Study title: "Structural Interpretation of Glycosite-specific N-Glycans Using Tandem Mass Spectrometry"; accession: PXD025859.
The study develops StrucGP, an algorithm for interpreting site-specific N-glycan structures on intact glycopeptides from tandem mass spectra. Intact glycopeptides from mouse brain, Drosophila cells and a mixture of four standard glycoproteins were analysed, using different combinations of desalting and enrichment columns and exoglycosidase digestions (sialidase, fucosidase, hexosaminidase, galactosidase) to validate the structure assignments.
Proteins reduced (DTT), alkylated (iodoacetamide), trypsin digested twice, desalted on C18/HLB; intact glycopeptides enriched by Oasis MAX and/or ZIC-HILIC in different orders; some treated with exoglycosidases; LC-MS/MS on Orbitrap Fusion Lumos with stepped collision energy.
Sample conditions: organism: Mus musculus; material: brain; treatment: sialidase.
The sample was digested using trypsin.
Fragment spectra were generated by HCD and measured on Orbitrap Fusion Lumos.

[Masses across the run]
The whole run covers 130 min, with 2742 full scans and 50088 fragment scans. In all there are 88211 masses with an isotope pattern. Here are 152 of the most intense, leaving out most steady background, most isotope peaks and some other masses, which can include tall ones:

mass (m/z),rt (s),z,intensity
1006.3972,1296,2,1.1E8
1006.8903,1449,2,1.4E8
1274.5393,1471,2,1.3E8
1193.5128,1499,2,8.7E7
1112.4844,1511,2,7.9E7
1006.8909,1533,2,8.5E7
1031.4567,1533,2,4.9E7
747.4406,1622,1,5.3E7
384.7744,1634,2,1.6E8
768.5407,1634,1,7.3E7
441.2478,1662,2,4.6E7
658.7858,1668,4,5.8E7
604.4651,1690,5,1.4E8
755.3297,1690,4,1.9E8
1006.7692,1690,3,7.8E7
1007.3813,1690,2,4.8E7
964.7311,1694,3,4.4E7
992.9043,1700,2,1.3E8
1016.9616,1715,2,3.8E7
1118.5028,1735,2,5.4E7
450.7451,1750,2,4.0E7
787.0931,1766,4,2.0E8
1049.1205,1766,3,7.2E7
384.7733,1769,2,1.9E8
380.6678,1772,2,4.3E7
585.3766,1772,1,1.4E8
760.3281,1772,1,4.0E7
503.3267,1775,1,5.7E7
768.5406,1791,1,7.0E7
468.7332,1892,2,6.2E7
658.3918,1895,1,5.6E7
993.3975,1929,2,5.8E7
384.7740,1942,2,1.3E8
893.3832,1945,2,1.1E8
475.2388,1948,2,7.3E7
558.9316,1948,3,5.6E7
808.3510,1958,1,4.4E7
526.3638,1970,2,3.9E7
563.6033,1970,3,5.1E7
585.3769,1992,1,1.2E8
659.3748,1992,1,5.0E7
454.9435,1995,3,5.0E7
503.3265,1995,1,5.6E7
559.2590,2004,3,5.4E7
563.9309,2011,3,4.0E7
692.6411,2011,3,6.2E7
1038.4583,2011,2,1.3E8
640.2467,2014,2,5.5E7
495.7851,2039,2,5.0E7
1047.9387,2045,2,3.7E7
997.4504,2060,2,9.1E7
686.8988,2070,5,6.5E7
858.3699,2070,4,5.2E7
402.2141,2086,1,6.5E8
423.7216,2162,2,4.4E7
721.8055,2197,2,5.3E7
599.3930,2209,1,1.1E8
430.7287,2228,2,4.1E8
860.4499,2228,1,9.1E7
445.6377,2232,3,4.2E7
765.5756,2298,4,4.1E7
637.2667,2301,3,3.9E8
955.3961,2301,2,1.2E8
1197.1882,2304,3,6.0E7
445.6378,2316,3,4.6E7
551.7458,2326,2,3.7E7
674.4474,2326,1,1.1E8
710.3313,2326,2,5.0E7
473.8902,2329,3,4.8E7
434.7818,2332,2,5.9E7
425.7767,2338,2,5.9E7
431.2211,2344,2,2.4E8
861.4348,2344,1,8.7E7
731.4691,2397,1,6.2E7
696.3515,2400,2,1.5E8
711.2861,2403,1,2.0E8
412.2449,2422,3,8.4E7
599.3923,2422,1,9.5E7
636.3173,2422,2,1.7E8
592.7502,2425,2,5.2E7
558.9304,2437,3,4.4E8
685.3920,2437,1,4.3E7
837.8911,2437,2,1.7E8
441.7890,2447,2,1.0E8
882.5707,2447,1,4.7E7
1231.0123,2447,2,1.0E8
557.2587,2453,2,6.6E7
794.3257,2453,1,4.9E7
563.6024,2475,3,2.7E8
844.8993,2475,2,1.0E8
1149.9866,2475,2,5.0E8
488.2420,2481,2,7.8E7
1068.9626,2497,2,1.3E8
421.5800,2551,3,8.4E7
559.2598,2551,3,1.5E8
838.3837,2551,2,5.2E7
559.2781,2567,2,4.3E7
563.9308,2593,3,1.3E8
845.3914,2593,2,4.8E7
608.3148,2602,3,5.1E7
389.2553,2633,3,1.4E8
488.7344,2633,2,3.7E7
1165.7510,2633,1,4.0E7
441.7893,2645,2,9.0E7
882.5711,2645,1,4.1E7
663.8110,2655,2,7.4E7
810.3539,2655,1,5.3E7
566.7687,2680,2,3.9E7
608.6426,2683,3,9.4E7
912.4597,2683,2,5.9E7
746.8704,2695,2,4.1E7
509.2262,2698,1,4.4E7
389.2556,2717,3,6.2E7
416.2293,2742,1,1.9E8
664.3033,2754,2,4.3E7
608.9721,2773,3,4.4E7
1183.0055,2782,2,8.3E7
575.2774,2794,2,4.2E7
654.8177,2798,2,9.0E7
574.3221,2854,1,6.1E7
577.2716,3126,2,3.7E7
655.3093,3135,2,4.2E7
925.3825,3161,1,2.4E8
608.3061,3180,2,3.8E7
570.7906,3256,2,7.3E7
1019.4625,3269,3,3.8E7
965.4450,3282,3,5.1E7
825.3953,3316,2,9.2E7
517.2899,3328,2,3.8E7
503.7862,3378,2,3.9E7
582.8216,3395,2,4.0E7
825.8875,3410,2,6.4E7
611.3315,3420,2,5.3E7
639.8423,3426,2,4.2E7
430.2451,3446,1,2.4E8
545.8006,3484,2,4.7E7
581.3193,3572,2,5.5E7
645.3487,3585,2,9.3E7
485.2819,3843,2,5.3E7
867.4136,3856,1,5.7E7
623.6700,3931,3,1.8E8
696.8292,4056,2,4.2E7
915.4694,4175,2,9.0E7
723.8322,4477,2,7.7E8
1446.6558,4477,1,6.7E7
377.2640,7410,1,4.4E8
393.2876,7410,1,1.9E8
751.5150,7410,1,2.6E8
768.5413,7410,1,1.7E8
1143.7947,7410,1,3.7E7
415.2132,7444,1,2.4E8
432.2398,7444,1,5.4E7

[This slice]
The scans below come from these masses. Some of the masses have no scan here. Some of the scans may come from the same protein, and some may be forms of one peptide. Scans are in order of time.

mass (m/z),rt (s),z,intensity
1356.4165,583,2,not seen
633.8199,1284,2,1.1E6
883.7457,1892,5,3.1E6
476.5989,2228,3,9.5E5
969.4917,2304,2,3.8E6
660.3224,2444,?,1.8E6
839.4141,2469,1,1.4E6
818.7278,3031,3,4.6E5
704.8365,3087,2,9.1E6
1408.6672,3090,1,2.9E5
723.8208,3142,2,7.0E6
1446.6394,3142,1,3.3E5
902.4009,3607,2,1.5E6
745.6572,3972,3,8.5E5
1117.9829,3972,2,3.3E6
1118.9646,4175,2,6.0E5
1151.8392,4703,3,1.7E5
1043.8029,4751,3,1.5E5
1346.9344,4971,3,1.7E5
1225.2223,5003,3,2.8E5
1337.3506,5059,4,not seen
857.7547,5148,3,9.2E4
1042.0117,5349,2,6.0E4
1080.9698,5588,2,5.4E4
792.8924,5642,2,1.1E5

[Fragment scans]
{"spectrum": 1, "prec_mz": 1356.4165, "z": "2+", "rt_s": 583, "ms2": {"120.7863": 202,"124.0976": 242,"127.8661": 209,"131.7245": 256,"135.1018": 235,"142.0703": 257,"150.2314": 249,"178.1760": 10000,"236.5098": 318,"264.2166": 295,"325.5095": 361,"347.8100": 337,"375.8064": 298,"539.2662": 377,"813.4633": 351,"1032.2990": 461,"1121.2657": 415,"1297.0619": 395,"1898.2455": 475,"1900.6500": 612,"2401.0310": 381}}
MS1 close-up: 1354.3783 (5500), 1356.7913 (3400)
Leading candidate: no peptide assigned

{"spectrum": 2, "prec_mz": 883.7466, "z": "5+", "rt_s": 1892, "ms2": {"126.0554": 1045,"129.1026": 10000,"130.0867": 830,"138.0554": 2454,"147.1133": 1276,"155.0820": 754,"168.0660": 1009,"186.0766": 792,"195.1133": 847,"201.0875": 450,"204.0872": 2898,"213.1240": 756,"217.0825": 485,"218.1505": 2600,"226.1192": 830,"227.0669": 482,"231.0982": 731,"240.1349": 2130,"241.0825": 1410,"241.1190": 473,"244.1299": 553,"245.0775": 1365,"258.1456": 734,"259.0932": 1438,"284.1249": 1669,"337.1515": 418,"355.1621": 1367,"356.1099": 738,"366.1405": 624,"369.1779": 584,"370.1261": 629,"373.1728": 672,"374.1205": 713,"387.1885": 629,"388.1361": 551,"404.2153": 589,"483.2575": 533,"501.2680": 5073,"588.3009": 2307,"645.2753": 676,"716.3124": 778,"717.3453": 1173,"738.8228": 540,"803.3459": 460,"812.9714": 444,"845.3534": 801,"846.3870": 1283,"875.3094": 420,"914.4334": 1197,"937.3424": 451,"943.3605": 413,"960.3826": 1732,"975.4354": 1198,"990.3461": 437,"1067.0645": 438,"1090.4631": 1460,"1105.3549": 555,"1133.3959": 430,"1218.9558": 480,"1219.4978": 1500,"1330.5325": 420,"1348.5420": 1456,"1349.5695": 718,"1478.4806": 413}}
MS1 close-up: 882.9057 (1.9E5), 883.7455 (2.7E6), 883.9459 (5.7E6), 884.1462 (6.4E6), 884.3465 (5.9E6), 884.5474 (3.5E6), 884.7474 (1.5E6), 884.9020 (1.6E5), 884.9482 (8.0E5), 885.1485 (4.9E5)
Leading candidate: unassigned

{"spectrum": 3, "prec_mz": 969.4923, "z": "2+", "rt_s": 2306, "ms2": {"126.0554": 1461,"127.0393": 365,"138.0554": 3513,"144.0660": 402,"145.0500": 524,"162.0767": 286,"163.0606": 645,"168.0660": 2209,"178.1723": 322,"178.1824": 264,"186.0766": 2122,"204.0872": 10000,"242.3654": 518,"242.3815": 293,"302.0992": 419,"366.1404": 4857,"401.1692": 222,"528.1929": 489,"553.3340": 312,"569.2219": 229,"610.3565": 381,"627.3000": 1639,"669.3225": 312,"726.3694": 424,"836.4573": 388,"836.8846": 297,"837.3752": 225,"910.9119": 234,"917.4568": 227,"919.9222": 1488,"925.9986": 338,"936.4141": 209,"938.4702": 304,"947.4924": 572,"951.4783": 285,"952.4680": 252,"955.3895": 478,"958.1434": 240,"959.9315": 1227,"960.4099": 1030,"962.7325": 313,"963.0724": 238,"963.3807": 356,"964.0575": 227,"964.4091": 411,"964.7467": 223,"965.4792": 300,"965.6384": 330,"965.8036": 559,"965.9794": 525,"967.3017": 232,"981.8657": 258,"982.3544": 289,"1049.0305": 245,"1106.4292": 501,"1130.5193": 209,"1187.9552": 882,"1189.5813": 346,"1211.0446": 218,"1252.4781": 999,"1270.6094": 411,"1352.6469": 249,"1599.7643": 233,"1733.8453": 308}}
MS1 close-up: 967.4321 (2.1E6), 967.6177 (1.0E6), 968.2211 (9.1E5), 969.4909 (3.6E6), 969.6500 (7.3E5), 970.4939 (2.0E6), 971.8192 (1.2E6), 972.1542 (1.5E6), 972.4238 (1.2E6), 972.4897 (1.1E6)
Leading candidate: no peptide assigned

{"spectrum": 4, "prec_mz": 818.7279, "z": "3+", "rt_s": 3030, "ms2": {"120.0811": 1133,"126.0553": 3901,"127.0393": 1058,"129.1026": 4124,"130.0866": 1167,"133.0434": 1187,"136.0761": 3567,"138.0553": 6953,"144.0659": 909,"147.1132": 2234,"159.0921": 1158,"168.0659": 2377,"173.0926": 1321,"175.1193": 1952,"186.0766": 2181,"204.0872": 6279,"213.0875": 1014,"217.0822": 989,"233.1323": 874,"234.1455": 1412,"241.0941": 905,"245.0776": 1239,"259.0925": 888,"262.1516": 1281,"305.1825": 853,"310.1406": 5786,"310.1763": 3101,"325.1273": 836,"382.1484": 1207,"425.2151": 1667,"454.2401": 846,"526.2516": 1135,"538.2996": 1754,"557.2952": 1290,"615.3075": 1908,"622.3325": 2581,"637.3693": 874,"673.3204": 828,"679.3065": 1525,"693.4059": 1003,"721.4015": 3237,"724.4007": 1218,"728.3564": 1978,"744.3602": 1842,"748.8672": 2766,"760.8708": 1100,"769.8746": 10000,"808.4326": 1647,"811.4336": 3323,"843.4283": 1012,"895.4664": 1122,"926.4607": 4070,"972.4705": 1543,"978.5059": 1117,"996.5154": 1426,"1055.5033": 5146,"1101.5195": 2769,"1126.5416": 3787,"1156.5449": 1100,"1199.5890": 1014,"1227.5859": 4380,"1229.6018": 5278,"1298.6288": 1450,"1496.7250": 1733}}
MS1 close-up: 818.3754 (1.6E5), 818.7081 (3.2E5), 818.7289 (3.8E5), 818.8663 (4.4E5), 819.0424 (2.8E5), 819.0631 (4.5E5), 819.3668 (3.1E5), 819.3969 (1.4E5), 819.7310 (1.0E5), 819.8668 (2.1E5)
Leading candidate: ERPAPAVSSTC(+57.02)ATAEDSSVLYSR
Match confidence: 99%
Protein: Bifunctional glutamate/proline--tRNA ligase (Eprs1, Q8CGC7)
Ions assigned: Imm-C(cam) at 133.04 | Imm-Y at 136.08 | y1 at 175.12 | y2 at 262.15 | y3 at 425.22 | b4 at 454.24 | y4 at 538.30 | b6 at 622.33 | y5 at 637.37 | a7 at 693.41 | b7 at 721.40 | y6 at 724.40 | b8 at 808.43 | y7 at 811.43 | b9 at 895.47 | y8 at 926.46 | b10-H2O at 978.51 | b10 at 996.52 | y9 at 1055.50 | y10 at 1126.54 | b11 at 1156.54 | a12 at 1199.59 | b12 at 1227.59 | y12 at 1298.63

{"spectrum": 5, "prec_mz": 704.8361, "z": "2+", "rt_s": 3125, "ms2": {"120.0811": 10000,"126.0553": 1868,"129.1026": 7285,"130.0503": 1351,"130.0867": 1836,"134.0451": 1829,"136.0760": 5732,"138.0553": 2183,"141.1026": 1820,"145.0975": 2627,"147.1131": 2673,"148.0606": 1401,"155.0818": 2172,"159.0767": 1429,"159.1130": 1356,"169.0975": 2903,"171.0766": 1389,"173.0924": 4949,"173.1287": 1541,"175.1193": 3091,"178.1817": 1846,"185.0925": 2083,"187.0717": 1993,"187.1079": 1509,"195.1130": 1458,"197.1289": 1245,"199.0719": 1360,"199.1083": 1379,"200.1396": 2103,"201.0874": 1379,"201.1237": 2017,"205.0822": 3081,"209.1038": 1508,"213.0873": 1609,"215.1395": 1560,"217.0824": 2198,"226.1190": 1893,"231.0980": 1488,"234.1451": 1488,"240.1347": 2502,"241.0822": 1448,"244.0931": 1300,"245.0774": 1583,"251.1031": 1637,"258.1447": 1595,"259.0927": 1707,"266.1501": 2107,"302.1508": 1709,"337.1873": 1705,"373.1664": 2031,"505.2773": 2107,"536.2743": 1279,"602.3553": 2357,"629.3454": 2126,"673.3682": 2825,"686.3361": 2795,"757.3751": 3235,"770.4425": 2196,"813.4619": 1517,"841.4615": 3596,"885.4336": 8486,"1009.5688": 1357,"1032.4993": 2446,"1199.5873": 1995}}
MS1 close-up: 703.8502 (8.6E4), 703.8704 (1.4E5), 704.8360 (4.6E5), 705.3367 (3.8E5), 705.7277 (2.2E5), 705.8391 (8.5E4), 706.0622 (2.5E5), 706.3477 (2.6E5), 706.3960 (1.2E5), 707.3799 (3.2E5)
Leading candidate: KEIEDAAQFATAD
Match confidence: 99%
Protein: Pyruvate dehydrogenase E1 component subunit alpha, somatic form, mitochondrial (Pdha1, P35486)
Ions assigned: Imm-F at 120.08 | y1 at 134.05 | y2-H2O at 187.07 | y2 at 205.08 | b2-H2O at 240.13 | b2 at 258.14 | b6 at 686.34 | b7 at 757.38 | b8 at 885.43 | b9 at 1032.50

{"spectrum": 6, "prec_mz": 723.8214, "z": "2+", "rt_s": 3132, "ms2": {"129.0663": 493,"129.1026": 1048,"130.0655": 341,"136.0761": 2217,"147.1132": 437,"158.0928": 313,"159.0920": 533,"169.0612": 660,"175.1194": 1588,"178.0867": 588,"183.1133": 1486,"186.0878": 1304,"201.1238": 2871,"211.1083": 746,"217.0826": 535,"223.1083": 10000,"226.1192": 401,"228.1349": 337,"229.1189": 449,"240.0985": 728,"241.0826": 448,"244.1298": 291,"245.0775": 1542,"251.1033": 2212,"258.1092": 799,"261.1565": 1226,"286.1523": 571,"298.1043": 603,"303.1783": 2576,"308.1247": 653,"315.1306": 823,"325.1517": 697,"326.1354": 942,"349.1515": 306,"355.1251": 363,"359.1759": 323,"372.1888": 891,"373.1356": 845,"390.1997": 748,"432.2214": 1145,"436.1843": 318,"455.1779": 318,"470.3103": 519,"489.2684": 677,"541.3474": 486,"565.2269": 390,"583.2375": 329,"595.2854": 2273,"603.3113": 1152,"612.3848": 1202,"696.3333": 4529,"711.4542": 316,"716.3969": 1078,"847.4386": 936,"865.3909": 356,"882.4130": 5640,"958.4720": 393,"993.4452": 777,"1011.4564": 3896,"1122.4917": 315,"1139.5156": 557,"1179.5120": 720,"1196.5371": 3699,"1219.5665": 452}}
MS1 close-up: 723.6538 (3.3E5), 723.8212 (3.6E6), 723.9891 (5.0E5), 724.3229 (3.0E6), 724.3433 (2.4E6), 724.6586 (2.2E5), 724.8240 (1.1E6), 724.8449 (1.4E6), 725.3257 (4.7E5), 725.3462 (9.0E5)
Leading candidate: SYGQEWTYEQR
Match confidence: 99%
Protein: Sodium/potassium-transporting ATPase subunit alpha-2 (Atp1a2, Q6PIE5)
Ions assigned: Imm-Y at 136.08 | y1-NH3 at 158.09 | Imm-W at 159.09 | y1 at 175.12 | internal GQ at 186.09 | a2 at 223.11 | internal QE-H2O at 240.10 | b2 at 251.10 | internal QE at 258.11 | y2-NH3 at 286.15 | y2 at 303.18 | b3 at 308.12 | internal GQE at 315.13 | internal YGQ at 349.15 | y3 at 432.22 | b4 at 436.18 | b5 at 565.23 | y4 at 595.29 | y5 at 696.33 | y6-NH3 at 865.39 | y6 at 882.41 | y7-H2O at 993.45 | y7 at 1011.46 | y8-NH3 at 1122.49 | y8 at 1139.52 | y9-NH3 at 1179.51 | y9 at 1196.54

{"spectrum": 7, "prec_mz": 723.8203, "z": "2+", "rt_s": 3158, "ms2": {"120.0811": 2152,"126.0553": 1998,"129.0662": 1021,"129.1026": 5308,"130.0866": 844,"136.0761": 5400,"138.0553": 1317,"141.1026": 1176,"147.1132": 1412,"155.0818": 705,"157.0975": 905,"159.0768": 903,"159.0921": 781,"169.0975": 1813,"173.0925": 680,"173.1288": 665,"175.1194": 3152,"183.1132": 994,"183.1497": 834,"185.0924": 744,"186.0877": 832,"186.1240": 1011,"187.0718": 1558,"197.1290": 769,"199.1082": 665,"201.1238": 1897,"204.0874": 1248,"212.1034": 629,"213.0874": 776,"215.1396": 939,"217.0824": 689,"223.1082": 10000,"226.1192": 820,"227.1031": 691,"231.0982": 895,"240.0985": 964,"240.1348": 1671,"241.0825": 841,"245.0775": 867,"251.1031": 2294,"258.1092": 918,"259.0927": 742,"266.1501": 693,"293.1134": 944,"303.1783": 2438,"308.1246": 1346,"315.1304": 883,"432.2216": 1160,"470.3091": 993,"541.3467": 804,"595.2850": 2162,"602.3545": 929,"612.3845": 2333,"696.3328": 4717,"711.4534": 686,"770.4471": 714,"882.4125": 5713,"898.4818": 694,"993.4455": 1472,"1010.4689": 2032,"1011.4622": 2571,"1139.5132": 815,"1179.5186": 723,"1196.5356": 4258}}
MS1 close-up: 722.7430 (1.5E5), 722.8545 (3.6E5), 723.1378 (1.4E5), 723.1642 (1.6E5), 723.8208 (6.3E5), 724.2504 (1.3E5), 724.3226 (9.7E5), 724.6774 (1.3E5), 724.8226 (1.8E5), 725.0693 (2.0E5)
Same precursor as scan 6 and at about the same time. The peaks in common include that scan's y2, y3, y4, y5, y6, y7, y8 and y9.
Leading candidate: SYGQEWTYEQR
Match confidence: 99%
Protein: Sodium/potassium-transporting ATPase subunit alpha-2 (Atp1a2, Q6PIE5)
Ions assigned: Imm-Y at 136.08 | Imm-W at 159.09 | y1 at 175.12 | internal GQ at 186.09 | a2 at 223.11 | internal QE-H2O at 240.10 | b2 at 251.10 | internal QE at 258.11 | internal YE at 293.11 | y2 at 303.18 | b3 at 308.12 | internal GQE at 315.13 | y3 at 432.22 | y4 at 595.29 | y5 at 696.33 | y6 at 882.41 | y7-H2O at 993.45 | y7 at 1011.46 | y8 at 1139.51 | y9-NH3 at 1179.52 | y9 at 1196.54

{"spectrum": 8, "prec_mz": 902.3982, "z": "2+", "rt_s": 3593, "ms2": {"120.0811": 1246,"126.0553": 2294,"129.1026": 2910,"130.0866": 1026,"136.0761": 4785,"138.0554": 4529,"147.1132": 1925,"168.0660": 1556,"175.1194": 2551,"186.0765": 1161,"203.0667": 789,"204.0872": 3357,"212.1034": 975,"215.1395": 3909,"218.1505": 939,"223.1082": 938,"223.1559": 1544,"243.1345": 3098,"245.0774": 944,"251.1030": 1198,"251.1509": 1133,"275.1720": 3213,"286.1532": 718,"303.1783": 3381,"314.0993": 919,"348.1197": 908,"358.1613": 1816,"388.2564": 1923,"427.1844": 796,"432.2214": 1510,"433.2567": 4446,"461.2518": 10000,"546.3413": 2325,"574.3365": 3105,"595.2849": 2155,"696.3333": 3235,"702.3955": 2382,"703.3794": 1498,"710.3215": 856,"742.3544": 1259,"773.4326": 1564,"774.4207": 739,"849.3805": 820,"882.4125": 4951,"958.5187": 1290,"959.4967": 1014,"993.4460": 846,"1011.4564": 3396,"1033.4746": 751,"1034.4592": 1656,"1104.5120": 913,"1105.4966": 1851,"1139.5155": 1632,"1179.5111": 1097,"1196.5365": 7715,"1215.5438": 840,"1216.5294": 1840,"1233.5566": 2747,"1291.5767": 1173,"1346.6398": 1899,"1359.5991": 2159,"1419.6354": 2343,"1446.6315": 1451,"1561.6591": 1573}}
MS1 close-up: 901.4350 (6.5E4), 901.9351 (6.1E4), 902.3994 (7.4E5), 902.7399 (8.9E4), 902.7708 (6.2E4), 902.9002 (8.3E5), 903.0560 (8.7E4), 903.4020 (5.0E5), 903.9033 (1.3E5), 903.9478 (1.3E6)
Compared with scan 6, the neutral mass is about 357.15 Da heavier. Shared peaks include that scan's y2, y3, y4, y5, y6, y7, y8 and y9.
Leading candidate: LEDSYGQEWTYEQR
Match confidence: 99%
Protein: Sodium/potassium-transporting ATPase subunit alpha-2 (Atp1a2, Q6PIE5)
Ions assigned: Imm-Y at 136.08 | y1 at 175.12 | a2 at 215.14 | b2 at 243.13 | y2-NH3 at 286.15 | y2 at 303.18 | b3 at 358.16 | b4-H2O at 427.18 | y3 at 432.22 | y4 at 595.28 | y5 at 696.33 | y6 at 882.41 | y7-H2O at 993.45 | y7 at 1011.46 | y8 at 1139.52 | y9-NH3 at 1179.51 | y9 at 1196.54 | y10 at 1359.60 | y11 at 1446.63 | y12 at 1561.66

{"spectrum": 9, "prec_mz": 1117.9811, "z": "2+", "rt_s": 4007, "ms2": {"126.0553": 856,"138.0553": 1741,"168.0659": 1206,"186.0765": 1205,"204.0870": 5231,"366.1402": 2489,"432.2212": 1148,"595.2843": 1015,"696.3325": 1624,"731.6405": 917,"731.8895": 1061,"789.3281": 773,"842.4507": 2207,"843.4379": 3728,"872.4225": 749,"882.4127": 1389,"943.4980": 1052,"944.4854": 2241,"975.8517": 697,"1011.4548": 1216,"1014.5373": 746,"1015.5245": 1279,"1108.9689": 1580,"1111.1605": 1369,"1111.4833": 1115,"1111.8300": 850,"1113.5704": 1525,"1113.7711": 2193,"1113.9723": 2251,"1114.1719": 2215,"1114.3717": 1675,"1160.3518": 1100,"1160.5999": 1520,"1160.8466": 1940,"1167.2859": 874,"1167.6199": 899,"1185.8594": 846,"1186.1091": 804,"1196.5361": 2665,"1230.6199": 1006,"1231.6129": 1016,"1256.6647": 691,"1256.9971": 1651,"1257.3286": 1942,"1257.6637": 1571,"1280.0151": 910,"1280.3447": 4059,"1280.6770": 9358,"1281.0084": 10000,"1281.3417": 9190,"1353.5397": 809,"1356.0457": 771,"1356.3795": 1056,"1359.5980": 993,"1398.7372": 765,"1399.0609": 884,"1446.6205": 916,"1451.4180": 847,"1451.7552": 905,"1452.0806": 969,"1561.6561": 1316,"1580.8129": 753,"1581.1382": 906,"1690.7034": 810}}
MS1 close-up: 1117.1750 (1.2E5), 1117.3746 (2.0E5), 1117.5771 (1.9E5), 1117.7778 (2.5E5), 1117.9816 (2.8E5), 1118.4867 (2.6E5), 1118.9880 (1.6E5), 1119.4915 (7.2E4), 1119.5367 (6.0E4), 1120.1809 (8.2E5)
Against scan 8, the neutral mass is about 431.17 Da heavier. The peaks in common include that scan's y4, y5, y6, y7, y9, y10, y11 and y12. Moved by the same mass: that scan's b3 to 789.33 (b7 here).
Leading candidate: TTNDLEDSYGQEWTYEQR
Match confidence: 90%
Protein: Sodium/potassium-transporting ATPase subunit alpha-2 (Atp1a2, Q6PIE5)
Ions assigned: y3 at 432.22 | y4 at 595.28 | y5 at 696.33 | b7 at 789.33 | y6 at 882.41 | y7 at 1011.45 | precursor-H2O^2 at 1108.97 | y9 at 1196.54 | b12 at 1353.54 | y10 at 1359.60 | y11 at 1446.62 | y12 at 1561.66 | y13 at 1690.70

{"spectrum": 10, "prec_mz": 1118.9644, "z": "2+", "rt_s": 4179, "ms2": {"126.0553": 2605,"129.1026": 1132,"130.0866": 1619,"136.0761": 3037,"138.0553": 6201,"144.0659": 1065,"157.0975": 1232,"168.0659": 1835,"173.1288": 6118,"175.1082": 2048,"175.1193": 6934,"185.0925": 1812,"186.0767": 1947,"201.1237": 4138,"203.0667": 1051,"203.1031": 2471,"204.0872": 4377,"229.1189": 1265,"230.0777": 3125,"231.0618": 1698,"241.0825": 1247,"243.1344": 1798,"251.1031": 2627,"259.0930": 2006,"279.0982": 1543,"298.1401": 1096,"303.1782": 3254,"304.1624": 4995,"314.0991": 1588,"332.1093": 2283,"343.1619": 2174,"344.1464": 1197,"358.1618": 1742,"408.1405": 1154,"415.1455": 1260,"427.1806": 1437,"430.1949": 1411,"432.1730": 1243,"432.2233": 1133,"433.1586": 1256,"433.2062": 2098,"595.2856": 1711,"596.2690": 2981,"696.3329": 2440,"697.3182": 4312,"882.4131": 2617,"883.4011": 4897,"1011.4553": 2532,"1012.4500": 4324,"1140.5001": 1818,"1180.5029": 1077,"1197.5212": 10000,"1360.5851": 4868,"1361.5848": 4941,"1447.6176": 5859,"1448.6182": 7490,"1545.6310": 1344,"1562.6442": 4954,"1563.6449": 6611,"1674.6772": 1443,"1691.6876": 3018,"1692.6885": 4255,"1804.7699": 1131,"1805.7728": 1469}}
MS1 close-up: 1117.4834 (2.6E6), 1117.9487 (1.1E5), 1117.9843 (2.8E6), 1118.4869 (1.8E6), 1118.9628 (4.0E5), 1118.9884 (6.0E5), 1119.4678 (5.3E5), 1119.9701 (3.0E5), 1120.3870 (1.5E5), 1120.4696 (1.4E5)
Leading candidate: TTN(+0.98)DLEDSYGQEWTYEQ(+0.98)R
Match confidence: 80%
Other possibilities: TTN(+0.98)DLEDSYGQ(+0.98)EWTYEQR, 15%
The doubt is over which residue is modified.
Protein: Sodium/potassium-transporting ATPase subunit alpha-2 (Atp1a2, Q6PIE5)
Ions assigned (top candidate): Imm-Y at 136.08 | a2 at 175.11 | y1 at 175.12 | b2-H2O at 185.09 | internal DL-CO at 201.12 | internal DS at 203.07 | b2 at 203.10 | internal DL at 229.12 | internal N(+0.98)D at 231.06 | internal EQ(+0.98)-H2O at 241.08 | internal LE at 243.13 | internal SY at 251.10 | internal EQ(+0.98) at 259.09 | y2 at 304.16 | internal TN(+0.98)D-H2O at 314.10 | internal TN(+0.98)D at 332.11 | internal N(+0.98)DL at 344.15 | internal DLE at 358.16 | b4-H2O at 415.15 | b4 at 433.16 | y3 at 433.21 | y4 at 596.27 | y5 at 697.32 | y6 at 883.40 | y7 at 1012.45 | y8 at 1140.50 | y9-NH3 at 1180.50 | y9 at 1197.52 | y10 at 1360.59 | y10 isotope at 1361.58 | y11 at 1447.62 | y11 isotope at 1448.62 | y12-NH3 at 1545.63 | y12 at 1562.64 | y12 isotope at 1563.64 | y13 at 1691.69 | y13 isotope at 1692.69 | y14 at 1804.77 | y14 isotope at 1805.77

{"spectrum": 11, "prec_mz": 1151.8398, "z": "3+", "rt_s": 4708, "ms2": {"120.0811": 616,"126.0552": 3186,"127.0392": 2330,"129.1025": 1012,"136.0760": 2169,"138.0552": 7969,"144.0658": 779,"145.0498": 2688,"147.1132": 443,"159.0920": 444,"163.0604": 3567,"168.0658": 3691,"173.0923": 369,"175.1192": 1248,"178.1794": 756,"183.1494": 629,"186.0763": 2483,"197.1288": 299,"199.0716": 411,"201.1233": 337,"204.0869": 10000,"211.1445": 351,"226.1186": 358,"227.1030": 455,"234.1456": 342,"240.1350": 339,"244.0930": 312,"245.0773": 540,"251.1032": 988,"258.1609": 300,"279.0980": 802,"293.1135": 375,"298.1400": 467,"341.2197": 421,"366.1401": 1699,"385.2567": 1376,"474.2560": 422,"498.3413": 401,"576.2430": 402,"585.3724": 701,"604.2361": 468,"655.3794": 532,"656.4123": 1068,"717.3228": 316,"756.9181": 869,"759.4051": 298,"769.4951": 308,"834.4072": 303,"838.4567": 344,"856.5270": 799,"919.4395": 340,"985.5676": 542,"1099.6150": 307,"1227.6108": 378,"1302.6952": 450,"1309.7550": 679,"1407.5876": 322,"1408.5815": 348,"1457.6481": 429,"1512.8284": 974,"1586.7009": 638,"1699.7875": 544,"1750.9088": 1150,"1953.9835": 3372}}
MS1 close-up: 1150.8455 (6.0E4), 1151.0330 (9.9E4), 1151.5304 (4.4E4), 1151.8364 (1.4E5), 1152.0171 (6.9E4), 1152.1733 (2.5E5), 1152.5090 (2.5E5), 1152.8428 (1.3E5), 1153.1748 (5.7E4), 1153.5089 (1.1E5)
Leading candidate: DYYPIN(+1702.58)ESLASLPLR
Match confidence: 90%
Protein: Putative lipid scramblase CLPTM1 (Clptm1, Q8VBZ3)
Ions assigned: Imm-Y at 136.08 | oxonium HexNAc fragment at 138.06 | oxonium HexNAc fragment at 144.07 | oxonium HexNAc-2H2O at 168.07 | y1 at 175.12 | internal PI-CO at 183.15 | oxonium HexNAc-H2O at 186.08 | internal SL at 201.12 | oxonium HexNAc at 204.09 | internal PI at 211.14 | internal NE at 244.09 | a2 at 251.10 | b2 at 279.10 | oxonium HexHexNAc at 366.14 | y3 at 385.26 | y4 at 498.34 | y5 at 585.37 | y12^2 at 655.38 | y6 at 656.41 | y7 at 769.50 | y8 at 856.53 | y9 at 985.57 | y10 at 1099.62 | y12 at 1309.76 | Y0 at 1750.91 | Y1 at 1953.98

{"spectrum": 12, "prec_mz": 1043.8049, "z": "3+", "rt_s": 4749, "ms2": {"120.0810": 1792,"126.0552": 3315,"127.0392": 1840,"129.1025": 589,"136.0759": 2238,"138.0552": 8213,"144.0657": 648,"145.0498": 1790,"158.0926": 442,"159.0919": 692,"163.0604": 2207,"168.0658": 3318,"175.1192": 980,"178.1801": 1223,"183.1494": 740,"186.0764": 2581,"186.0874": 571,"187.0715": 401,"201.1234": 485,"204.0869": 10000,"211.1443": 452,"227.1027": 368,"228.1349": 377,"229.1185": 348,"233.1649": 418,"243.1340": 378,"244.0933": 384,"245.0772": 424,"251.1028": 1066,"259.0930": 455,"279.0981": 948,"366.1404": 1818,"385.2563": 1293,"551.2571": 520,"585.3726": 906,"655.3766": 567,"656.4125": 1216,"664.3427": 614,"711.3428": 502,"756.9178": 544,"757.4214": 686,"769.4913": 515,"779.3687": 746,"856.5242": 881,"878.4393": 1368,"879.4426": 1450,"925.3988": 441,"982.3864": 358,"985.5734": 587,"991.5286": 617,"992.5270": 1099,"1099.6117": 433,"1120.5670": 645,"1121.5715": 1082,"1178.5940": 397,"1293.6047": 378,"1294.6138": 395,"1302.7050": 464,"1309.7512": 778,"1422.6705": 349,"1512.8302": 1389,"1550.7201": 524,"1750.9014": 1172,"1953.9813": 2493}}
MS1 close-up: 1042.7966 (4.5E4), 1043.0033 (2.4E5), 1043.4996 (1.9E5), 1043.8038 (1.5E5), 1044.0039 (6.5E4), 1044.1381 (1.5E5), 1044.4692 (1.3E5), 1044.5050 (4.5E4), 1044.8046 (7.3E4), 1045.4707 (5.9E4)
Leading candidate: DYYPINESLASLPLR carrying about 1378 Da of N-glycan of unsettled composition
Match confidence: 90%
Protein: Putative lipid scramblase CLPTM1 (Clptm1, Q8VBZ3)
Ions assigned: Imm-Y at 136.08 | oxonium HexNAc fragment at 138.06 | oxonium HexNAc fragment at 144.07 | y1-NH3 at 158.09 | oxonium HexNAc-2H2O at 168.07 | y1 at 175.12 | internal PI-CO at 183.15 | oxonium HexNAc-H2O at 186.08 | internal SL at 201.12 | oxonium HexNAc at 204.09 | internal PI at 211.14 | internal IN at 228.13 | internal NE at 244.09 | a2 at 251.10 | b2 at 279.10 | oxonium HexHexNAc at 366.14 | y3 at 385.26 | y5 at 585.37 | y12^2 at 655.38 | y6 at 656.41 | y7 at 769.49 | y8 at 856.52 | y9 at 985.57 | y10 at 1099.61 | y12 at 1309.75 | Y0 at 1750.90 | Y1 at 1953.98

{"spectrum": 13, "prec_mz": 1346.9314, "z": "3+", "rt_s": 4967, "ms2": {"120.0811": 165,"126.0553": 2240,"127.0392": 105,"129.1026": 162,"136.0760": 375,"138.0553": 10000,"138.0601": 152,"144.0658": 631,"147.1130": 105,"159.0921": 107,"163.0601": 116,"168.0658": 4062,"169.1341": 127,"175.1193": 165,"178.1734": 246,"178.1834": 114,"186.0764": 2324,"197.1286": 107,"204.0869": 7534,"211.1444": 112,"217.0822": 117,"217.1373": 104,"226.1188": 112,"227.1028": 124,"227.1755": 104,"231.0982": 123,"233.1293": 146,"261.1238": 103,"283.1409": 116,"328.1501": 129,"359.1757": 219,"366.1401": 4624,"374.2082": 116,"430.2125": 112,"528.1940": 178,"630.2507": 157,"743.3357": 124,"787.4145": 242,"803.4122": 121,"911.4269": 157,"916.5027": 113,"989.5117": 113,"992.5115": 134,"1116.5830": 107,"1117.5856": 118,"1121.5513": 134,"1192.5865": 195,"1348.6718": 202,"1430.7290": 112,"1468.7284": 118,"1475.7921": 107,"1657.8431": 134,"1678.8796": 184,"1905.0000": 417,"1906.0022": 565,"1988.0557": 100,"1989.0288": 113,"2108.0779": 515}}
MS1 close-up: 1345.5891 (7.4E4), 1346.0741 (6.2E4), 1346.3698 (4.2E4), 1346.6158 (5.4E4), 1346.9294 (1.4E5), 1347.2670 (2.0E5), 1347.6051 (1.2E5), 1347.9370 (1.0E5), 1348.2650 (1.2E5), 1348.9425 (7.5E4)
Leading candidate: LMNAPLYLAEWQNITK plus an N-glycan near 2134 Da; its composition is open
Match confidence: 90%
Protein: Amino acid transporter heavy chain SLC3A2 (Slc3a2, P10852)
Ions assigned: y1-H2O at 129.10 | Imm-Y at 136.08 | oxonium HexNAc fragment at 138.06 | oxonium HexNAc fragment at 144.07 | y1 at 147.11 | Imm-W at 159.09 | oxonium HexNAc-2H2O at 168.07 | oxonium HexNAc-H2O at 186.08 | oxonium HexNAc at 204.09 | internal PL at 211.14 | a2 at 217.14 | internal NAP at 283.14 | b3 at 359.18 | oxonium HexHexNAc at 366.14 | internal PLY at 374.21 | b4 at 430.21 | oxonium Hex2HexNAc at 528.19 | b7 at 803.41 | b8 at 916.50 | y8 at 989.51 | b10 at 1116.58 | b10 isotope at 1117.59 | b12 at 1430.73 | y12 at 1475.79 | b14 at 1657.84 | Y0 at 1905.00 | Y0 isotope at 1906.00 | Y1 at 2108.08

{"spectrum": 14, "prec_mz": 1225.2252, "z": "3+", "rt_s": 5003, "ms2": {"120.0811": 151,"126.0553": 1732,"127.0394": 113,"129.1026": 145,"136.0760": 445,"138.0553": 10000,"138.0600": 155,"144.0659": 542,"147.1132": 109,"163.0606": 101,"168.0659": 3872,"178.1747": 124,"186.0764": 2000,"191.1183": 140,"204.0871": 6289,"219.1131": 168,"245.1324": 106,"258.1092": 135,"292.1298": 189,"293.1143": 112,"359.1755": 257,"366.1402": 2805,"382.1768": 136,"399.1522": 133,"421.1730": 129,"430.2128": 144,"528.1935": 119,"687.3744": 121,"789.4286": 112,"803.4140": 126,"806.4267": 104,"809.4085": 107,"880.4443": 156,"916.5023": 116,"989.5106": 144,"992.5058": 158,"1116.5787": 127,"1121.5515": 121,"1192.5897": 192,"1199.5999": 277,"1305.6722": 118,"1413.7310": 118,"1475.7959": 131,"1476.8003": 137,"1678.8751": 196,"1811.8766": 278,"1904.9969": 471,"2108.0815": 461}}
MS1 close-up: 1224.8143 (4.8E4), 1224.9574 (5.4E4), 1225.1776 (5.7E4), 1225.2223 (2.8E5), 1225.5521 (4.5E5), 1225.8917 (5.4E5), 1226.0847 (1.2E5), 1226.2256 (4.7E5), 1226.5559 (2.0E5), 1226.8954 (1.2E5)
Leading candidate: LMNAPLYLAEWQNITK carrying about 1769 Da of N-glycan of unsettled composition
Match confidence: 90%
Protein: Amino acid transporter heavy chain SLC3A2 (Slc3a2, P10852)
Ions assigned: y1-H2O at 129.10 | Imm-Y at 136.08 | oxonium HexNAc fragment at 138.06 | oxonium HexNAc fragment at 144.07 | y1 at 147.11 | oxonium HexNAc-2H2O at 168.07 | oxonium HexNAc-H2O at 186.08 | oxonium HexNAc at 204.09 | b2 at 245.13 | b3 at 359.18 | oxonium HexHexNAc at 366.14 | b4 at 430.21 | oxonium Hex2HexNAc at 528.19 | internal PLYLAE at 687.37 | y6 at 789.43 | b7 at 803.41 | b8 at 916.50 | y8 at 989.51 | b10 at 1116.58 | y12 at 1475.80 | y12 isotope at 1476.80 | Y0 at 1905.00 | Y1 at 2108.08

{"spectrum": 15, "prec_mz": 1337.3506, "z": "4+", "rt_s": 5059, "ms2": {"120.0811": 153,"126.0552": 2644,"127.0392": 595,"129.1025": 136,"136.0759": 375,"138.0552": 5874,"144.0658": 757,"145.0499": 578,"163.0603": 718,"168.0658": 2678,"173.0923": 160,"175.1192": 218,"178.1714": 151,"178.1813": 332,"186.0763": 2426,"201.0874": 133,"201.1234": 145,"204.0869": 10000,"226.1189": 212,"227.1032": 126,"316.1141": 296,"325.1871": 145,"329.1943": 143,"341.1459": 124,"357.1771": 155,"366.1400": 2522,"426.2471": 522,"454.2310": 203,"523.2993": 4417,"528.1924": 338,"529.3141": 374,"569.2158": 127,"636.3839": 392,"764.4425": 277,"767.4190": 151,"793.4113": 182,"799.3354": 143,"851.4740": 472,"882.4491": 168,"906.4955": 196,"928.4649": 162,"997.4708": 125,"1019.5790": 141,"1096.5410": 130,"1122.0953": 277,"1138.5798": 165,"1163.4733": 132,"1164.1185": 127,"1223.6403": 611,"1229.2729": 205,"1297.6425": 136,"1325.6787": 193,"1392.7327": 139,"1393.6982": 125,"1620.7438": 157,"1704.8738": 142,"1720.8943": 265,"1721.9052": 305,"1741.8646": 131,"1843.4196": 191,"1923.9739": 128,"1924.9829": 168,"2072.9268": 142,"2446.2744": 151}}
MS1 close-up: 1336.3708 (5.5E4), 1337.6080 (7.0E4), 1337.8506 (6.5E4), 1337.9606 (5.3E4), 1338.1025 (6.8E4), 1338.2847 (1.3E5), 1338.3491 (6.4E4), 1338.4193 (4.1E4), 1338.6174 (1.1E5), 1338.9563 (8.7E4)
Leading candidate: unidentified

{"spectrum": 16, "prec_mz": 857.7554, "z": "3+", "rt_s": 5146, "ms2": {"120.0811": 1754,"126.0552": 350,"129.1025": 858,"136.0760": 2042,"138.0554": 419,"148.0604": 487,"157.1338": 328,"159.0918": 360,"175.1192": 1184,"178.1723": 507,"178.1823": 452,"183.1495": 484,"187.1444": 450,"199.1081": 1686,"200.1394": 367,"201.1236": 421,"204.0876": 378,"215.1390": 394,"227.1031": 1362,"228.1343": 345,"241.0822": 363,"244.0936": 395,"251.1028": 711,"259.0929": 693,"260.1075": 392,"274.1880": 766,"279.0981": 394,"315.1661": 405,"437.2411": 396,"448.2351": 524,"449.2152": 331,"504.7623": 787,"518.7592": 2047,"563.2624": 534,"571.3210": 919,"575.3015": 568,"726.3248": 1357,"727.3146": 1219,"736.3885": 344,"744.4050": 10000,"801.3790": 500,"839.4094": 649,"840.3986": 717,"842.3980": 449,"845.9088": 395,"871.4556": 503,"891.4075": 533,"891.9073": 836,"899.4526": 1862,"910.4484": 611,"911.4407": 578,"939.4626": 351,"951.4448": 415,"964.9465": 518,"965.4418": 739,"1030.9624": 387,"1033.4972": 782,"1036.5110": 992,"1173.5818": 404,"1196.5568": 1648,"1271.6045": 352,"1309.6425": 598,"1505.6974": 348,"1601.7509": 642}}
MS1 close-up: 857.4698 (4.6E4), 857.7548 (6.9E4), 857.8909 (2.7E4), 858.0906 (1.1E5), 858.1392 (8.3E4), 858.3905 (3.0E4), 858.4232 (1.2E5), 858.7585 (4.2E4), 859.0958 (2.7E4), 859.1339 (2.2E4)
Leading candidate: PEPPLEELGYHIYSSDPPFEVR
Match confidence: 90%
Protein: Pyruvate dehydrogenase E1 component subunit alpha, somatic form, mitochondrial (Pdha1, P35486)
Ions assigned: Imm-F at 120.08 | Imm-Y at 136.08 | y1 at 175.12 | a2 at 199.11 | b2 at 227.10 | internal EE-H2O at 241.08 | internal YS at 251.10 | internal EE at 259.09 | y2 at 274.19 | internal EPPL at 437.24 | y6 at 744.41 | y7-NH3 at 842.40 | y9 at 1033.50 | y10 at 1196.56 | y11 at 1309.64

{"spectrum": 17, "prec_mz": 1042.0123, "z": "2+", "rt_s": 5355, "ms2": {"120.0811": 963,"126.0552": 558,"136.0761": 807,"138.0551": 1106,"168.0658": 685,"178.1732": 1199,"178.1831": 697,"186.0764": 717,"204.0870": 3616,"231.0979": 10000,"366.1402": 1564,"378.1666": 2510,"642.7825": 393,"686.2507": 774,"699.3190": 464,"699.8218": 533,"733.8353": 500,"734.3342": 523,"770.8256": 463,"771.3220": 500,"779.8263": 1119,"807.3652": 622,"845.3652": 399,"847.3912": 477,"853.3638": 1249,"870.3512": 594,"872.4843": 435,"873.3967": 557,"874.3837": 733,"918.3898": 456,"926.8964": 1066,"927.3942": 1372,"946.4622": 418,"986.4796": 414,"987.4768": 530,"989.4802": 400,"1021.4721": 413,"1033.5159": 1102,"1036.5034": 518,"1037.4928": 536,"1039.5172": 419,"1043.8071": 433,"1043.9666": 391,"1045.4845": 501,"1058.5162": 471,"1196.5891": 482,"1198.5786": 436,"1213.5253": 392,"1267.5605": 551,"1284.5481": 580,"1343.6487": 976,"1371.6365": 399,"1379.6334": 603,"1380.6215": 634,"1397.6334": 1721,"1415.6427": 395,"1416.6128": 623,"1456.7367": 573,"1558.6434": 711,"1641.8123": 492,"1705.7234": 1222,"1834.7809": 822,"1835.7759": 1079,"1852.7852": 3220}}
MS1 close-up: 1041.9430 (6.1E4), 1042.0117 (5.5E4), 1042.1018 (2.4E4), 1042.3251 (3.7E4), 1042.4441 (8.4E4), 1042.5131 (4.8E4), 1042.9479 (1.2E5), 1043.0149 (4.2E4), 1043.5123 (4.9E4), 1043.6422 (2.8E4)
Leading candidate: GAANQGQIFEAYNMAALWK
Match confidence: 60%
Other possibilities: none of these, 40%
Protein: Pyruvate dehydrogenase E1 component subunit alpha, somatic form, mitochondrial (Pdha1, P35486), if the peptide is right
Ions assigned: Imm-F at 120.08 | Imm-Y at 136.08 | y10 at 1196.59 | y11 at 1343.65 | y12 at 1456.74 | y14 at 1641.81

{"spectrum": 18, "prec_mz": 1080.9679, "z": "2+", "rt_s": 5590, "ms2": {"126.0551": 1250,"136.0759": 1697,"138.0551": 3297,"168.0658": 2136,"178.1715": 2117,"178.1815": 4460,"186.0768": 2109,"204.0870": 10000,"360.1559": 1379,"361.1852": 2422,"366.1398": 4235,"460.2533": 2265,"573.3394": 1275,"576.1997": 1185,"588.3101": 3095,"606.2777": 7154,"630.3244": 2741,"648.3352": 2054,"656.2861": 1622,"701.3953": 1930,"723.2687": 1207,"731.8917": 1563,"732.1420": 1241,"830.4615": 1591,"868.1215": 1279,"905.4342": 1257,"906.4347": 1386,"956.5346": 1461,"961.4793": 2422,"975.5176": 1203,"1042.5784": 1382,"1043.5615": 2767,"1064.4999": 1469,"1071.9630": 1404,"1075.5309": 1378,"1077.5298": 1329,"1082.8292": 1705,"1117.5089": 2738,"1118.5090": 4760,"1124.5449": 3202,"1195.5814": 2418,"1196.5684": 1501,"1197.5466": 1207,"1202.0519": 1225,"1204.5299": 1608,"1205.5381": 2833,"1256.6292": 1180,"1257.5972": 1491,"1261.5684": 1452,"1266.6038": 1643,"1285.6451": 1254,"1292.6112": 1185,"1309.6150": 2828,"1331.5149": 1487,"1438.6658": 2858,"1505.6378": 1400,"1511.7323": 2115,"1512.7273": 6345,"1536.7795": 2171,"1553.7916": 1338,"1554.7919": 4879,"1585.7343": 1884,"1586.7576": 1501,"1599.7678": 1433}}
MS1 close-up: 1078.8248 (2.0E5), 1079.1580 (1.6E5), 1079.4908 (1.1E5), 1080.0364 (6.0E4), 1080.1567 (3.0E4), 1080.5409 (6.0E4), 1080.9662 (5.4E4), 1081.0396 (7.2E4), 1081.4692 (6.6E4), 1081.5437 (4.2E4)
Leading candidate: EMQ(+0.98)DAFQ(+0.98)NAYMELGGLGER
Match confidence: 90%
Protein: Sodium/potassium-transporting ATPase subunit alpha-2 (Atp1a2, Q6PIE5)
Ions assigned: Imm-Y at 136.08 | y3 at 361.19 | b5 at 576.20 | y6 at 588.31 | y7 at 701.40 | b6 at 723.27 | y9 at 961.48 | precursor-H2O^2 at 1071.96 | y10 at 1124.54 | y11 at 1195.58 | y12 at 1309.62 | y13 at 1438.67 | y14 at 1585.73

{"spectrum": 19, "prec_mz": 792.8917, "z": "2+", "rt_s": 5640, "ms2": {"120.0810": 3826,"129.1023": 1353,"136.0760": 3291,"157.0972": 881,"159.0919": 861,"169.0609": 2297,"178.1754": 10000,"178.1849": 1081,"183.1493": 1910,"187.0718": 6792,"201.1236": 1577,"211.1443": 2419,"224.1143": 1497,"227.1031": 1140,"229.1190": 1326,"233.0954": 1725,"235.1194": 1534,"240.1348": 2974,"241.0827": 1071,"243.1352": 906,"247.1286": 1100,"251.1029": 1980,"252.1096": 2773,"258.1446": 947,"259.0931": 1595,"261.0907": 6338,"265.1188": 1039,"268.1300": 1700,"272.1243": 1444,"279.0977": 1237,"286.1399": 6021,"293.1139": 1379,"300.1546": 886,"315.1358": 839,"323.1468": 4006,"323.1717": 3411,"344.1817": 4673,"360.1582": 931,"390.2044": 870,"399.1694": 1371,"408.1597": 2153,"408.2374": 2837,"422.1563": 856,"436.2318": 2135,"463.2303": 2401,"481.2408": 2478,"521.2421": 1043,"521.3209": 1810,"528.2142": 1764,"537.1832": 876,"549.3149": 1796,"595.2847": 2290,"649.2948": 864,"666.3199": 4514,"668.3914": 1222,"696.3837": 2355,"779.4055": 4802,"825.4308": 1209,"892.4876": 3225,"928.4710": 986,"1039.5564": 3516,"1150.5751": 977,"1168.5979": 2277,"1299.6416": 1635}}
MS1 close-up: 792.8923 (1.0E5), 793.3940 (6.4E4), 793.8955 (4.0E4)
Leading candidate: EGVMEFLLANHPLD
Match confidence: 99%
Protein: NADH-ubiquinone oxidoreductase 75 kDa subunit, mitochondrial (Ndufs1, Q91VD9)
Ions assigned: Imm-F at 120.08 | internal GV-CO at 129.10 | internal GV at 157.10 | b2-H2O at 169.06 | internal PL-CO at 183.15 | b2 at 187.07 | internal PL at 211.14 | internal NH-CO at 224.11 | y2-H2O at 229.12 | internal ME-CO at 233.10 | internal HP at 235.12 | y2 at 247.13 | internal NH at 252.11 | a3 at 258.14 | internal ME at 261.09 | b3-H2O at 268.13 | b3 at 286.14 | internal ANH at 323.15 | y3 at 344.18 | internal VME at 360.16 | y7^2 at 390.20 | b4-H2O at 399.17 | internal MEF at 408.16 | internal LANH at 436.23 | y4-H2O at 463.23 | y4 at 481.24 | internal MEFL at 521.24 | b5-H2O at 528.21 | y5 at 595.28 | y6-NH3 at 649.29 | y6 at 666.32 | y7 at 779.41 | y8 at 892.49 | y9 at 1039.56 | y10 at 1168.60 | y11 at 1299.64

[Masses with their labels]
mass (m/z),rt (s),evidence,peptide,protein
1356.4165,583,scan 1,unlabelled,-
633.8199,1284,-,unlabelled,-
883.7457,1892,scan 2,unlabelled,-
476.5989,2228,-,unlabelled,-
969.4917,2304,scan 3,unlabelled,-
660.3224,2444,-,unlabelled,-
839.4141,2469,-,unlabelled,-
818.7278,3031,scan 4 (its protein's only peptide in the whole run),ERPAPAVSSTC(+57.02)ATAEDSSVLYSR,Eprs1 (rests on one peptide)
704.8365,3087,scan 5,KEIEDAAQFATAD,Pdha1
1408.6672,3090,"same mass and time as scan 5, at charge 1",KEIEDAAQFATAD,Pdha1
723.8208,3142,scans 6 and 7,SYGQEWTYEQR,Atp1a2
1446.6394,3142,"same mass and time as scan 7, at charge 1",SYGQEWTYEQR,Atp1a2
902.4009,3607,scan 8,LEDSYGQEWTYEQR,Atp1a2
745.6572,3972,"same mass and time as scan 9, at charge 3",TTNDLEDSYGQEWTYEQR,Atp1a2
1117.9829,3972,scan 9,TTNDLEDSYGQEWTYEQR,Atp1a2
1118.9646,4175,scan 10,TTN(+0.98)DLEDSYGQEWTYEQ(+0.98)R (site uncertain),Atp1a2
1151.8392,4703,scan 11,DYYPIN(+1702.58)ESLASLPLR,Clptm1
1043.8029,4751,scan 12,"DYYPINESLASLPLR with an N-glycan of about 1378 Da, composition not settled",Clptm1
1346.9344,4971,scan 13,"LMNAPLYLAEWQNITK, glycosylated (about 2134 Da of glycan, composition uncertain)",Slc3a2
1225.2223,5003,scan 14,"LMNAPLYLAEWQNITK with an N-glycan of about 1769 Da, composition not settled",Slc3a2
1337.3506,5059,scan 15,unlabelled,-
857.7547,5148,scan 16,PEPPLEELGYHIYSSDPPFEVR,Pdha1
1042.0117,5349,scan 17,GAANQGQIFEAYNMAALWK (uncertain),"Pdha1, if the peptide is right"
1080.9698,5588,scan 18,EMQ(+0.98)DAFQ(+0.98)NAYMELGGLGER,Atp1a2
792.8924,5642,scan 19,EGVMEFLLANHPLD,Ndufs1

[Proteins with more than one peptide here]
- Scans 5 and 16: 2 peptides of Pyruvate dehydrogenase E1 component subunit alpha, somatic form, mitochondrial (Pdha1, P35486). These scans cover residues 344-378 of its 390 residues. Scan 17 may belong here too.
- Scans 6, 7, 8, 9, 10 and 18: 4 peptides of Sodium/potassium-transporting ATPase subunit alpha-2 (Atp1a2, Q6PIE5). These scans cover residues 530-548 and 891-908 of its 1020 residues.